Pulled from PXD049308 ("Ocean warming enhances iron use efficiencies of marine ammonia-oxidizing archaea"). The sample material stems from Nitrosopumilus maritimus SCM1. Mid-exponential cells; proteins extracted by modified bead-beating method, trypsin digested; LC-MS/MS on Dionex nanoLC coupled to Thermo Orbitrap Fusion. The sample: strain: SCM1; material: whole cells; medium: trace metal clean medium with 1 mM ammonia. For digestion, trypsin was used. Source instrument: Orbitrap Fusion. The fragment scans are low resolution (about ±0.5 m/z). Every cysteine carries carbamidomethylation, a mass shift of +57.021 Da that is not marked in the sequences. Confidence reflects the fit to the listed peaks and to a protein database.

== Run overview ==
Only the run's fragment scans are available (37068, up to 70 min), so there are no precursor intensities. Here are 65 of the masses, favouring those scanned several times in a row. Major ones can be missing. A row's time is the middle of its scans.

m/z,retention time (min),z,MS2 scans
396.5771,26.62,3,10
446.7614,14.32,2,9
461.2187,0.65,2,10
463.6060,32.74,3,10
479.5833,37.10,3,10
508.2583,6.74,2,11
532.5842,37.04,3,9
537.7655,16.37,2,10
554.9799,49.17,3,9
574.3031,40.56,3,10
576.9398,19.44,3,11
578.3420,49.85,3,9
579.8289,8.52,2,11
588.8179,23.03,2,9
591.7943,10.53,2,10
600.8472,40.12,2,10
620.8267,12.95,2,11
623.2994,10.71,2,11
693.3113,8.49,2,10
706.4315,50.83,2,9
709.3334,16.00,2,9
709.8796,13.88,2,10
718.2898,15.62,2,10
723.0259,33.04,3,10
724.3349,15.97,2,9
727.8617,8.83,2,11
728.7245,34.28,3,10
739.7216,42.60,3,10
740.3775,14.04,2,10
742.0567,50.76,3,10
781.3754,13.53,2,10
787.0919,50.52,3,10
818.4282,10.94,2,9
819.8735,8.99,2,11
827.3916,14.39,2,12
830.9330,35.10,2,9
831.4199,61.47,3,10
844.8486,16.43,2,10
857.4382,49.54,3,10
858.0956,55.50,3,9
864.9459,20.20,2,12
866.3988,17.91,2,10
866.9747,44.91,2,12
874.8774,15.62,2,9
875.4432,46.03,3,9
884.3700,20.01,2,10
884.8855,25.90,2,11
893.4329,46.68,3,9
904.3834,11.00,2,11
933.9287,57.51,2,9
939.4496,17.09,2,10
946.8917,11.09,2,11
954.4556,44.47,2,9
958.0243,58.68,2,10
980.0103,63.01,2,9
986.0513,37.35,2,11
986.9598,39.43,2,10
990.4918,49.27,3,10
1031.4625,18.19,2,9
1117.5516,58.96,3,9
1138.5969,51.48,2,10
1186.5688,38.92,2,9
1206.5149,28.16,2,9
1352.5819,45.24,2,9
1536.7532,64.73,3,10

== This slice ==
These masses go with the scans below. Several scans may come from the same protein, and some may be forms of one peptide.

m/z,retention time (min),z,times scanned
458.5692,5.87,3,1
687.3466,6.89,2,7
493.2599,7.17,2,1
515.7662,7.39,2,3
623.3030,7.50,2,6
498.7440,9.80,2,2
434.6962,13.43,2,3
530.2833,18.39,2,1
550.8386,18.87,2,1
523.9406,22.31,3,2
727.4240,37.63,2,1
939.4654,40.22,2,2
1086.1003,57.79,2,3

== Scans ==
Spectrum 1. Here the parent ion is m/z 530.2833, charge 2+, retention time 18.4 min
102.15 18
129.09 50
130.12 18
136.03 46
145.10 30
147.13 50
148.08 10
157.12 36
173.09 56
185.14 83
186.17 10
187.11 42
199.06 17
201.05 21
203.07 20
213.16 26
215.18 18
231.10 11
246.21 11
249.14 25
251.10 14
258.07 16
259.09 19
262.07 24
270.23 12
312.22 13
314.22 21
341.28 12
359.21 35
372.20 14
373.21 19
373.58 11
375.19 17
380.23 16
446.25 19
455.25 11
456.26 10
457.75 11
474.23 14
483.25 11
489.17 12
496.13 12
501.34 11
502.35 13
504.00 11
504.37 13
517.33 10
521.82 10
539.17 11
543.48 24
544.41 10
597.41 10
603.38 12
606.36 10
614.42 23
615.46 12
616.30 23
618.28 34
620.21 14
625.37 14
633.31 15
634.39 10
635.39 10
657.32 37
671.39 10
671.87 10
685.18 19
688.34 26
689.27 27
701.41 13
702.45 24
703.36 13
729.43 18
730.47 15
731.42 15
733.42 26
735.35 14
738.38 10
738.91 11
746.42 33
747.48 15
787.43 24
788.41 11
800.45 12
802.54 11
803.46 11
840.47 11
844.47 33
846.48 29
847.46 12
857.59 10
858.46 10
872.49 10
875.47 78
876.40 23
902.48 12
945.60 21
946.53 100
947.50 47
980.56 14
Peptide call: IAELEEIDK (very high)
Fragment assignments: 129.09 (y1-H2O) | 147.13 (y1) | 157.12 (a2) | 185.14 (b2) | 262.07 (y2) | 314.22 (b3) | 375.19 (y3) | 504.37 (y4) | 616.30 (y5-NH3) | 633.31 (y5) | 729.43 (y6-NH3) | 746.42 (y6) | 747.48 (y6 M+1) | 858.46 (y7-NH3) | 875.47 (y7) | 876.40 (y7 M+1) | 946.53 (y8) | 947.50 (y8 M+1)

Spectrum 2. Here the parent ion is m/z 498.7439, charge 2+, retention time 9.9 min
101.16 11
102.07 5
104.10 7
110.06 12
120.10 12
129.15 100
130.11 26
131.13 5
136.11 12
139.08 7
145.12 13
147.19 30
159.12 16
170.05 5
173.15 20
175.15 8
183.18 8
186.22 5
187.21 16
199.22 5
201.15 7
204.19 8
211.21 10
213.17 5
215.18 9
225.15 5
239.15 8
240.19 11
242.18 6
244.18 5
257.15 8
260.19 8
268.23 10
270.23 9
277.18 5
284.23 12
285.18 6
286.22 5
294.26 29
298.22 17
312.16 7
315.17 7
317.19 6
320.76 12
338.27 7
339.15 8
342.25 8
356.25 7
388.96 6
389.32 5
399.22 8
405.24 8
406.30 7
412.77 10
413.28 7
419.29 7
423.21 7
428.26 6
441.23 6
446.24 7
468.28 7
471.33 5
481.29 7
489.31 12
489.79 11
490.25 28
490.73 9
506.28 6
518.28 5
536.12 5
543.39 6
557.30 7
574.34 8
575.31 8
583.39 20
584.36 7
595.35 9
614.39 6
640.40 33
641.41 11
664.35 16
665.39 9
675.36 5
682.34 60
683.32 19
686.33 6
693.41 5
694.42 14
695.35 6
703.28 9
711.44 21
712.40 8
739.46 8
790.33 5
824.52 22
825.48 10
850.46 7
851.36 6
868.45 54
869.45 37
Peptide call: KWSGDEFK (very high)
Fragment assignments: 101.16 (a1) | 120.10 (F immonium) | 129.15 (y1-H2O) | 147.19 (y1) | 159.12 (W immonium) | 277.18 (y2-NH3) | 294.26 (y2) | 298.22 (b2-NH3 or y5²⁺) | 315.17 (b2) | 405.24 (y3-H2O) | 423.21 (y3) | 441.23 (b4-H2O) | 489.79 (precursor-H2O²⁺) | 557.30 (b5-NH3) | 574.34 (b5) | 595.35 (y5) | 664.35 (y6-H2O) | 665.39 (y6-H2O M+1) | 682.34 (y6) | 683.32 (y6 M+1) | 686.33 (b6-NH3) | 703.28 (b6) | 868.45 (y7) | 869.45 (y7 M+1)

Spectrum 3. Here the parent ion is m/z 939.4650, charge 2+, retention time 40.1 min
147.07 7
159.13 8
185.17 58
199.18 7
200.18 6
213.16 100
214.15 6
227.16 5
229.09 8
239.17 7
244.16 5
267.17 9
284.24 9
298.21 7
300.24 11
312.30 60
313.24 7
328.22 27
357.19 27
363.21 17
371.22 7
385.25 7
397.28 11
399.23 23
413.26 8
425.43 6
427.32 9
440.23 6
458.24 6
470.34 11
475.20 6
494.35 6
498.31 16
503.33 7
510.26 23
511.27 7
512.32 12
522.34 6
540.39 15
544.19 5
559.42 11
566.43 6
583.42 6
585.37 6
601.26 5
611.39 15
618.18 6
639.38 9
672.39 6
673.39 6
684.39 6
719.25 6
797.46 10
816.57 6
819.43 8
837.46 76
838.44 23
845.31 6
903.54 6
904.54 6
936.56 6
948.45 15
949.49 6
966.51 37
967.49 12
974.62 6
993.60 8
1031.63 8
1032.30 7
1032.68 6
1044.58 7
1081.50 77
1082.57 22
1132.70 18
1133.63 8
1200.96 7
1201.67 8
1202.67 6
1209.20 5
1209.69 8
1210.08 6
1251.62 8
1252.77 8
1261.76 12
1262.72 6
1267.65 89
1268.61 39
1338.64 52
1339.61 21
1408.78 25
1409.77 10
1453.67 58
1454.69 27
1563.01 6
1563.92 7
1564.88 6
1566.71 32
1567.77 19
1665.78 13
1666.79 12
Peptide call: IVVLDAWDEPTEFSEK (very high)
Fragment assignments: 147.07 (y1) | 159.13 (W immonium) | 185.17 (a2) | 213.16 (b2) | 284.24 (a3) | 312.30 (b3) | 363.21 (y3) | 397.28 (a4) | 425.43 (b4) | 510.26 (y4) | 511.27 (y4 M+1) | 512.32 (a5) | 522.34 (b5-H2O) | 540.39 (b5) | 583.42 (a6) | 611.39 (b6) | 639.38 (y5) | 797.46 (b7) | 819.43 (y7-H2O) | 837.46 (y7) | 838.44 (y7 M+1) | 948.45 (y8-H2O) | 966.51 (y8) | 967.49 (y8 M+1) | 1081.50 (y9) | 1082.57 (y9 M+1) | 1267.65 (y10) | 1268.61 (y10 M+1) | 1338.64 (y11) | 1339.61 (y11 M+1) | 1453.67 (y12) | 1454.69 (y12 M+1) | 1566.71 (y13) | 1567.77 (y13 M+1) | 1665.78 (y14) | 1666.79 (y14 M+1)

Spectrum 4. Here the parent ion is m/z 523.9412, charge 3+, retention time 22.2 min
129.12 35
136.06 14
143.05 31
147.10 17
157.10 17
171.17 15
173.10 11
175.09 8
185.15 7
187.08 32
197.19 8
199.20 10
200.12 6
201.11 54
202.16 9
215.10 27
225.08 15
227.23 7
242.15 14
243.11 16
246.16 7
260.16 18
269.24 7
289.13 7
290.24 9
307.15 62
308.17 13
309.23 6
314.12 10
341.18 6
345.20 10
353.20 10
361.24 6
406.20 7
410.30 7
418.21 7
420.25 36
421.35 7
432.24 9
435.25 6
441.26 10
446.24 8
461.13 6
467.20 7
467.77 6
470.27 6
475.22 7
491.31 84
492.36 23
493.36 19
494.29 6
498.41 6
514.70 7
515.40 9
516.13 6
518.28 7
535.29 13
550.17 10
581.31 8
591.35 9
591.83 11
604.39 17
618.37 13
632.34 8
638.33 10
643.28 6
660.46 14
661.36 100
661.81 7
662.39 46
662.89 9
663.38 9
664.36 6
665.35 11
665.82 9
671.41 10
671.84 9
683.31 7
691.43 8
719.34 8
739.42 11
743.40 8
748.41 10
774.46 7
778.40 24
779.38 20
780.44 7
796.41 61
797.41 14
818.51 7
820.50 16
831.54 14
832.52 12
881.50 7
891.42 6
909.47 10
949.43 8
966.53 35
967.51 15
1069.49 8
Peptide call: DISHQGTGLGLAICK (very high)
Fragment assignments: 129.12 (y1-H2O) | 147.10 (y1) | 201.11 (a2) | 227.23 (b4²⁺) | 246.16 (y4²⁺) | 289.13 (y2-H2O) | 307.15 (y2) | 361.24 (b7-H2O²⁺) | 420.25 (y3) | 421.35 (y3 M+1) | 435.25 (b4-H2O) | 446.24 (b9-H2O²⁺) | 491.31 (y4) | 492.36 (y4 M+1) | 581.31 (b5) | 604.39 (y5) | 632.34 (b13²⁺) | 638.33 (b6) | 661.36 (y6) | 671.41 (y13²⁺) | 739.42 (b7) | 774.46 (y7) | 778.40 (b8-H2O) | 796.41 (b8) | 797.41 (b8 M+1) | 831.54 (y8) | 891.42 (b9-H2O) | 909.47 (b9) | 966.53 (b10) | 967.51 (b10 M+1)

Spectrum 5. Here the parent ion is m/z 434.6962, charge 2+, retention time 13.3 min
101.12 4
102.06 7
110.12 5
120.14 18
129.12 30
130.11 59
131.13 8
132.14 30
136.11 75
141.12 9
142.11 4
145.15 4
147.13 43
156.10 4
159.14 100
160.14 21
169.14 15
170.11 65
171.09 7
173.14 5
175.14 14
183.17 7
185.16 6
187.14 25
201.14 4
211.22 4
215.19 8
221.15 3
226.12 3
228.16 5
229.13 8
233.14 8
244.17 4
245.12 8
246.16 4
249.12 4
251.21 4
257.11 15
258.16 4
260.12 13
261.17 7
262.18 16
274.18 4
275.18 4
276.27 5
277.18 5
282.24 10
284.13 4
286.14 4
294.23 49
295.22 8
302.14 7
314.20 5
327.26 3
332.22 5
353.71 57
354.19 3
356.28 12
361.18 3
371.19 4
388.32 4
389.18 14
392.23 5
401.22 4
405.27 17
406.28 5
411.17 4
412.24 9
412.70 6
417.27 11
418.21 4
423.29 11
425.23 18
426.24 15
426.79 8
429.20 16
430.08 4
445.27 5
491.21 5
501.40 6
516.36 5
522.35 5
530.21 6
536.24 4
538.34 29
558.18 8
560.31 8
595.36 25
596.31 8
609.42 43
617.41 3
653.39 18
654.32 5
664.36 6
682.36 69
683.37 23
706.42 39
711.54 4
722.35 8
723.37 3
Compared with scan 2, the neutral mass is about 128.10 Da lighter. Recurring here: scan 2's y1, y2, y3, y5 and y6.
Peptide call: WSGDEFK (very high)
Fragment assignments: 120.14 (F immonium) | 129.12 (y1-H2O) | 130.11 (y1-NH3) | 147.13 (y1) | 274.18 (b2) | 276.27 (y2-H2O) | 294.23 (y2) | 405.27 (y3-H2O) | 423.29 (y3) | 538.34 (y4) | 595.36 (y5) | 596.31 (y5 M+1) | 664.36 (y6-H2O) | 682.36 (y6) | 683.37 (y6 M+1) | 722.35 (b6) | 723.37 (b6 M+1)

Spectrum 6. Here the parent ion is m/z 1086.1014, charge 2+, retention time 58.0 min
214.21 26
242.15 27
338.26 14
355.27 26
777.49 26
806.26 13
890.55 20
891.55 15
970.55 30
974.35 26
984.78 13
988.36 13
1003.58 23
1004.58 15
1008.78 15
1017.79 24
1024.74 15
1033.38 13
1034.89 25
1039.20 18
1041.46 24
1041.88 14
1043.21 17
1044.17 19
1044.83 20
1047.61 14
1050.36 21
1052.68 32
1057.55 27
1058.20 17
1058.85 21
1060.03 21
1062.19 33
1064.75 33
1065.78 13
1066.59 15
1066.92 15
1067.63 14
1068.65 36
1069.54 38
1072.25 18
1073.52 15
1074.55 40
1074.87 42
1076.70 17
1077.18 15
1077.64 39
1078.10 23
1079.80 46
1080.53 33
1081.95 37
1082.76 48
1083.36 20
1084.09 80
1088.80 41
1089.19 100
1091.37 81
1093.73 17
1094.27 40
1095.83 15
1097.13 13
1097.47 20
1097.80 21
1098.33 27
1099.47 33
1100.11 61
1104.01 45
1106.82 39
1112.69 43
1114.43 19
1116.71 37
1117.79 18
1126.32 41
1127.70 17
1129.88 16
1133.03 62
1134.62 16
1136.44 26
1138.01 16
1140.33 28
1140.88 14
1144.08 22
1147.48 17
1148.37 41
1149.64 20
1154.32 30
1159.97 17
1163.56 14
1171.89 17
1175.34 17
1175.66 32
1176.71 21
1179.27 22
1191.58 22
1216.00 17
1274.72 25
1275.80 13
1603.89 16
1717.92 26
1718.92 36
Peptide call: QILVNSNQVTALLSDLSDIK (high)
Fragment assignments: 214.21 (a2) | 242.15 (b2) | 338.26 (b3-NH3) | 355.27 (b3) | 777.49 (y7) | 890.55 (y8) | 1003.58 (y9) | 1004.58 (y9 M+1) | 1057.55 (y10-NH3) | 1074.87 (y10) | 1077.18 (precursor-H2O²⁺) | 1097.47 (b10) | 1175.66 (y11) | 1176.71 (y11 M+1) | 1274.72 (y12) | 1275.80 (y12 M+1) | 1603.89 (y15) | 1717.92 (y16)

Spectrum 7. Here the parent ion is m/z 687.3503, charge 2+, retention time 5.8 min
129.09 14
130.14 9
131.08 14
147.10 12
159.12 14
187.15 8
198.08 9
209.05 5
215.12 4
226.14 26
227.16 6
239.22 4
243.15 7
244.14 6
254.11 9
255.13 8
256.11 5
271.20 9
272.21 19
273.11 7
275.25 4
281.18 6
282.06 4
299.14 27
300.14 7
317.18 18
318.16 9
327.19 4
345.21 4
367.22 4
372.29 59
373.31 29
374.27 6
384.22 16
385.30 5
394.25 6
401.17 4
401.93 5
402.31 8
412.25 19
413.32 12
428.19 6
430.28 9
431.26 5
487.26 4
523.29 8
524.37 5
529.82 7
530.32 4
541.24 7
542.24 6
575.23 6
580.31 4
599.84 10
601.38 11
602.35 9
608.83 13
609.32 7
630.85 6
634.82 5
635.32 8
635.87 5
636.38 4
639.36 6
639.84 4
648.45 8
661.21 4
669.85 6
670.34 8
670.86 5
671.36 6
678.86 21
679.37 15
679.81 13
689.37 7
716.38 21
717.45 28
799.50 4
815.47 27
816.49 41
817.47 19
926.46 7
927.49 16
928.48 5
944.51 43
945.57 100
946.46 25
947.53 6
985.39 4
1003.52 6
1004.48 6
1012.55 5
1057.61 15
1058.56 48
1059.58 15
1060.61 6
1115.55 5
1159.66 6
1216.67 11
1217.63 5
Peptide call: GTGTIEVDNDPKK (very high)
Fragment assignments: 129.09 (y1-H2O) | 131.08 (a2) | 147.10 (y1) | 159.12 (b2) | 198.08 (b3-H2O) | 275.25 (y2) | 299.14 (b4-H2O) | 317.18 (b4) | 372.29 (y3) | 402.31 (a5) | 412.25 (b5-H2O) | 430.28 (b5) | 487.26 (y4) | 541.24 (b6-H2O) | 601.38 (y5) | 716.38 (y6) | 815.47 (y7) | 926.46 (y8-H2O) | 927.49 (y8-NH3) | 928.48 (y8-NH3 M+1) | 944.51 (y8) | 985.39 (b10-NH3) | 1057.61 (y9)

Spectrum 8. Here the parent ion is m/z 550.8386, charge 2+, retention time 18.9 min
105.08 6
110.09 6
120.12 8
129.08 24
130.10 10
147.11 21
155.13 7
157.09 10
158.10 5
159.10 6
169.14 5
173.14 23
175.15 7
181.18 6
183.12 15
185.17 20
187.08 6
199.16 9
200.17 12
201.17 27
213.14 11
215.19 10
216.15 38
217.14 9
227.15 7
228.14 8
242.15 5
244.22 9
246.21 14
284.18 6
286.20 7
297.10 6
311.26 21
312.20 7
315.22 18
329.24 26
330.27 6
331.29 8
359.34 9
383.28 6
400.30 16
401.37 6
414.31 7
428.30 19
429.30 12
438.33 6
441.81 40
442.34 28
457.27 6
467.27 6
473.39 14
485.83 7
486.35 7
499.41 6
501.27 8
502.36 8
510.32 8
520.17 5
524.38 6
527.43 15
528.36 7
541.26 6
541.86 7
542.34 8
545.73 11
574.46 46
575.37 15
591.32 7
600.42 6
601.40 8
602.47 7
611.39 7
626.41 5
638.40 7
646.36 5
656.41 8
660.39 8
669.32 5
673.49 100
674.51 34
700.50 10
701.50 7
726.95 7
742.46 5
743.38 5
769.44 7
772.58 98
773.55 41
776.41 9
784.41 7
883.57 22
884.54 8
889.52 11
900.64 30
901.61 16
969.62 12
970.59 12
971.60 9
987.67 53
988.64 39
Peptide call: ISQVVTNIVK (very high)
Fragment assignments: 129.08 (y1-H2O) | 147.11 (y1) | 173.14 (a2) | 183.12 (b2-H2O) | 201.17 (b2) | 246.21 (y2) | 311.26 (b3-H2O) | 329.24 (b3) | 359.34 (y3) | 400.30 (a4) | 428.30 (b4) | 473.39 (y4) | 499.41 (a5) | 510.32 (b5-NH3) | 527.43 (b5) | 528.36 (b5 M+1) | 574.46 (y5) | 575.37 (y5 M+1) | 600.42 (a6) | 611.39 (b6-NH3) | 673.49 (y6) | 674.51 (y6 M+1) | 742.46 (b7) | 772.58 (y7) | 773.55 (y7 M+1) | 883.57 (y8-NH3) | 884.54 (y8-NH3 M+1) | 900.64 (y8) | 901.61 (y8 M+1) | 969.62 (y9-H2O) | 970.59 (y9-NH3) | 971.60 (y9-NH3 M+1) | 987.67 (y9) | 988.64 (y9 M+1)

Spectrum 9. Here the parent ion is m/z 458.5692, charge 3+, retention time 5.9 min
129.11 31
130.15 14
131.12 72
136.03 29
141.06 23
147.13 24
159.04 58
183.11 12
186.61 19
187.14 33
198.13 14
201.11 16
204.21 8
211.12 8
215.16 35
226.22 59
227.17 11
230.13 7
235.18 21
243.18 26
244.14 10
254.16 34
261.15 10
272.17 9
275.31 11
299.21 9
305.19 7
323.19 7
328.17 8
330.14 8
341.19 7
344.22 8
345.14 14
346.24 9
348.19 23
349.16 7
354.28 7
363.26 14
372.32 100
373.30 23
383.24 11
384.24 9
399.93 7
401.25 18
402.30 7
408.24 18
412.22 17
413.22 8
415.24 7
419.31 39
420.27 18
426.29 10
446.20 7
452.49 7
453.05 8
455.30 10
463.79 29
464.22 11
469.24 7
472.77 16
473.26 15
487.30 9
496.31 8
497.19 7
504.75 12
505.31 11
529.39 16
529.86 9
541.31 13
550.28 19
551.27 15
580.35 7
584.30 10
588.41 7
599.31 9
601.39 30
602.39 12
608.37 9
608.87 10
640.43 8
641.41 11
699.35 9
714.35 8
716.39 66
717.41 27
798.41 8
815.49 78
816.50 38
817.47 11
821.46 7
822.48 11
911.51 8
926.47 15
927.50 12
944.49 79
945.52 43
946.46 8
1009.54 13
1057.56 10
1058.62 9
Same neutral mass as scan 7, at another charge and at about the same time. Recurring here: that scan's y2, y3, y4, y5, y6, y7, y8 and y9.
Peptide call: GTGTIEVDNDPKK (very high)
Fragment assignments: 129.11 (y1-H2O) | 131.12 (a2) | 141.06 (b2-H2O) | 147.13 (y1) | 159.04 (b2) | 198.13 (b3-H2O) | 275.31 (y2) | 299.21 (b4-H2O) | 354.28 (y3-H2O) | 372.32 (y3) | 373.30 (y3 M+1) | 408.24 (y7²⁺) | 412.22 (b5-H2O) | 469.24 (y4-H2O) | 472.77 (y8²⁺) | 487.30 (y4) | 529.39 (y9²⁺) | 541.31 (b6-H2O or b11-H2O²⁺) | 550.28 (b11²⁺) | 584.30 (y5-NH3) | 601.39 (y5) | 602.39 (y5 M+1) | 608.37 (y11²⁺) | 640.43 (b7-H2O) | 716.39 (y6) | 717.41 (y6 M+1) | 815.49 (y7) | 816.50 (y7 M+1) | 944.49 (y8) | 945.52 (y8 M+1) | 1057.56 (y9)

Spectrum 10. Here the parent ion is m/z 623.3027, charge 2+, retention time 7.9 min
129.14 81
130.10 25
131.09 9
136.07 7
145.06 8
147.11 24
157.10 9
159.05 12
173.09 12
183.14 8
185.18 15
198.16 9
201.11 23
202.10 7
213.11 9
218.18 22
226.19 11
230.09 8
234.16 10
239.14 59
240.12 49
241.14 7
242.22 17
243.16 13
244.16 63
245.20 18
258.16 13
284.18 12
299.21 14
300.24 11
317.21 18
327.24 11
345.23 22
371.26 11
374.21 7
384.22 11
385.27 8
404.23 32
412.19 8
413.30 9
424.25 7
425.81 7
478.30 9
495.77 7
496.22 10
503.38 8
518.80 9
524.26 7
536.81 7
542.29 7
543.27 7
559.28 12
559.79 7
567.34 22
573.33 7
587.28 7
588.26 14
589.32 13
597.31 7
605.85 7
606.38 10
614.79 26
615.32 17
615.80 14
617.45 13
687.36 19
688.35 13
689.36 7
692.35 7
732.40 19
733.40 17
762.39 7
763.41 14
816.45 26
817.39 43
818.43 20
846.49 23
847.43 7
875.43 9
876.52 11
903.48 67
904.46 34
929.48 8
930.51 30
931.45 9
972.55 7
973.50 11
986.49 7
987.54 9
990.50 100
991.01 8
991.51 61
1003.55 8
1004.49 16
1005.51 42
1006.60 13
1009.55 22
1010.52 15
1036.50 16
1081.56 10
Compared with scan 9, this peptide measures about 128.09 Da lighter. Shared peaks include that scan's b2 and y1. Moved by the same mass: that scan's y3 to 244.16 (y2 here), y6 to 588.26 (y5 here), y7 to 687.36 (y6 here), y8 to 816.45 (y7 here), y9 to 929.48 (y8 here).
Peptide call: GTGTIEVDNDPK (high)
Fragment assignments: 129.14 (y1-H2O) | 147.11 (y1) | 159.05 (b2) | 198.16 (b3-H2O) | 226.19 (y2-H2O) | 244.16 (y2) | 299.21 (b4-H2O) | 317.21 (b4) | 412.19 (b5-H2O) | 559.28 (b6) | 588.26 (y5) | 687.36 (y6) | 816.45 (y7) | 929.48 (y8) | 1081.56 (b11-H2O)

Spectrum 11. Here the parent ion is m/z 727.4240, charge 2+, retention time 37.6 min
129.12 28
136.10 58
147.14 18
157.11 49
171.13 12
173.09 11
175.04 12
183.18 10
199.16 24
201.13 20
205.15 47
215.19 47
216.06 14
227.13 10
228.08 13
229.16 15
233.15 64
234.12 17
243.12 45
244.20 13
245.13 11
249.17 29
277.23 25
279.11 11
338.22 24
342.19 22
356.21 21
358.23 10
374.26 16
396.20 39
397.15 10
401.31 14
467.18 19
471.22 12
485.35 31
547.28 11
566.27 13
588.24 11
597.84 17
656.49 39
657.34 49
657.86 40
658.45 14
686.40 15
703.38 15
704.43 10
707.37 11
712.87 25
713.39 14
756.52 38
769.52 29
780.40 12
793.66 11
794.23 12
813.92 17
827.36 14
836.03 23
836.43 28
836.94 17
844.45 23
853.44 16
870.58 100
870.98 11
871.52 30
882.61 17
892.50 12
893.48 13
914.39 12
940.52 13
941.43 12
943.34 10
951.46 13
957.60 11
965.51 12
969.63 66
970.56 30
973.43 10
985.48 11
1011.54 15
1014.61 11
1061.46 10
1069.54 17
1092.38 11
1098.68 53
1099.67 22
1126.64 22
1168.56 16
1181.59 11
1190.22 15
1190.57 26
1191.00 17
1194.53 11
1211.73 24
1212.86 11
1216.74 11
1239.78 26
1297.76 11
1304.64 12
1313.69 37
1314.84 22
Peptide call: EILEVNGNALLLR (very high)
Fragment assignments: 157.11 (y1-H2O) | 175.04 (y1) | 215.19 (a2) | 243.12 (b2) | 338.22 (b3-H2O) | 356.21 (b3) | 401.31 (y3) | 485.35 (b4 or y9²⁺) | 566.27 (b5-H2O) | 756.52 (y7) | 870.58 (y8) | 940.52 (b9) | 969.63 (y9) | 970.56 (y9 M+1) | 1098.68 (y10) | 1099.67 (y10 M+1) | 1211.73 (y11) | 1212.86 (y11 M+1)

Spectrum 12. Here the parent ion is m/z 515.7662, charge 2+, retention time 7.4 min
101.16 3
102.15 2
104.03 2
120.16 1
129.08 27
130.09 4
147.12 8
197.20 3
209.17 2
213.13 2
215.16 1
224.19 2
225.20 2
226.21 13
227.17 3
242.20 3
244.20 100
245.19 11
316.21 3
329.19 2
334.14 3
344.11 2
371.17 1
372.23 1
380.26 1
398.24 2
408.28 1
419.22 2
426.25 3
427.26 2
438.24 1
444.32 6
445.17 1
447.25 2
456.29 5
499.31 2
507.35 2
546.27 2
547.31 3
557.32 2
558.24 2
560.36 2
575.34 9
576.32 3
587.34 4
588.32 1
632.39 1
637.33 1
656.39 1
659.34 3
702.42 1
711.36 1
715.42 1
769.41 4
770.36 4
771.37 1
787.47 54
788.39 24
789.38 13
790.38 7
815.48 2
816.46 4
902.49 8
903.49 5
Peptide call: KLSDMPDPK (very high)
Fragment assignments: 101.16 (a1) | 104.03 (M immonium) | 129.08 (y1-H2O) | 147.12 (y1) | 225.20 (b2-NH3) | 226.21 (y2-H2O) | 242.20 (b2) | 244.20 (y2) | 426.25 (b4-H2O) | 444.32 (b4) | 445.17 (b4 M+1) | 456.29 (y4) | 547.31 (a5) | 575.34 (b5) | 576.32 (b5 M+1) | 587.34 (y5) | 588.32 (y5 M+1) | 769.41 (b7-H2O) | 770.36 (b7-NH3) | 787.47 (b7) | 788.39 (b7 M+1) | 789.38 (y7) | 790.38 (y7 M+1) | 902.49 (y8) | 903.49 (y8 M+1)

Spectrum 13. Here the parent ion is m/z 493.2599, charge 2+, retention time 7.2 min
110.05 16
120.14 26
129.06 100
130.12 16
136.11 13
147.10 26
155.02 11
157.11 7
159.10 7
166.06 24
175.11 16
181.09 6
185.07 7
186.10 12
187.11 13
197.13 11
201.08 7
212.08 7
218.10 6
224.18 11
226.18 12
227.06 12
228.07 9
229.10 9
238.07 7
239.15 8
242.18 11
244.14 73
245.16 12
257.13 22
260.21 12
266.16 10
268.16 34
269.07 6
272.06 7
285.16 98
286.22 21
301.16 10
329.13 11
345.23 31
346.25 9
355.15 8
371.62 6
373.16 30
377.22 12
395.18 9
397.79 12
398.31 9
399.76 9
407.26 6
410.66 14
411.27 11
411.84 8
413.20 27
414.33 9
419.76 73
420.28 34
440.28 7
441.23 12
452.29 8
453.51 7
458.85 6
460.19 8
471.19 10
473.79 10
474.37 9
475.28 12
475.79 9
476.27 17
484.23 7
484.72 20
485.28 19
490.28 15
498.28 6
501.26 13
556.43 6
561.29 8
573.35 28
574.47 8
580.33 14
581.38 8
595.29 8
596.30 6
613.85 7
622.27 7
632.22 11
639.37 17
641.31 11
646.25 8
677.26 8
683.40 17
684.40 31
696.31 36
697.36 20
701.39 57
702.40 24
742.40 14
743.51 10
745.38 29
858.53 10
Peptide call: FHQLDTPK (very high)
Fragment assignments: 110.05 (H immonium) | 129.06 (y1-H2O) | 147.10 (y1) | 226.18 (y2-H2O) | 244.14 (y2) | 257.13 (a2) | 285.16 (b2) | 345.23 (y3) | 395.18 (b3-H2O) | 413.20 (b3) | 414.33 (b3 M+1) | 419.76 (y7²⁺) | 460.19 (y4) | 484.23 (precursor-H2O²⁺) | 498.28 (a4) | 573.35 (y5) | 574.47 (y5 M+1) | 641.31 (b5) | 683.40 (y6-H2O) | 684.40 (y6-NH3) | 701.39 (y6) | 702.40 (y6 M+1) | 742.40 (b6)

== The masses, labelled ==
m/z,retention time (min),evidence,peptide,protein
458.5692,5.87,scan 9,GTGTIEVDNDPKK,Uncharacterized protein (A9A414)
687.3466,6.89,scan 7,GTGTIEVDNDPKK,Uncharacterized protein (A9A414)
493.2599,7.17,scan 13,FHQLDTPK,Histidine kinase (A9A2A5)
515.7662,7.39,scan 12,KLSDMPDPK,Uncharacterized protein (A9A414)
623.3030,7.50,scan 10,GTGTIEVDNDPK,Uncharacterized protein (A9A414)
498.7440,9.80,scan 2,KWSGDEFK,Uncharacterized protein (A9A414)
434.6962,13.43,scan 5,WSGDEFK,Uncharacterized protein (A9A414)
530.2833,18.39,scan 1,IAELEEIDK,Histidine kinase (A9A2A5)
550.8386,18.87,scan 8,ISQVVTNIVK,Histidine kinase (A9A2A5)
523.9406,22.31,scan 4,DISHQGTGLGLAICK,Histidine kinase (A9A2A5)
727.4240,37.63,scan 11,EILEVNGNALLLR,Histidine kinase (A9A2A5)
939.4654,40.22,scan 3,IVVLDAWDEPTEFSEK,Histidine kinase (A9A2A5)
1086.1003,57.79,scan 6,QILVNSNQVTALLSDLSDIK,Histidine kinase (A9A2A5)

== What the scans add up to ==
- Scans 1, 3, 4, 6, 8, 11 and 13: 7 peptides of Histidine kinase (Nmar_0920, A9A2A5). These scans cover residues 67-79, 209-224, 272-280, 325-344, 399-408 and 456-478 of its 505 residues.
- Scans 2, 5, 7, 9, 10 and 12: 5 peptides of Uncharacterized protein (Nmar_0302, A9A414). These scans cover residues 11-30 and 55-63 of its 86 residues.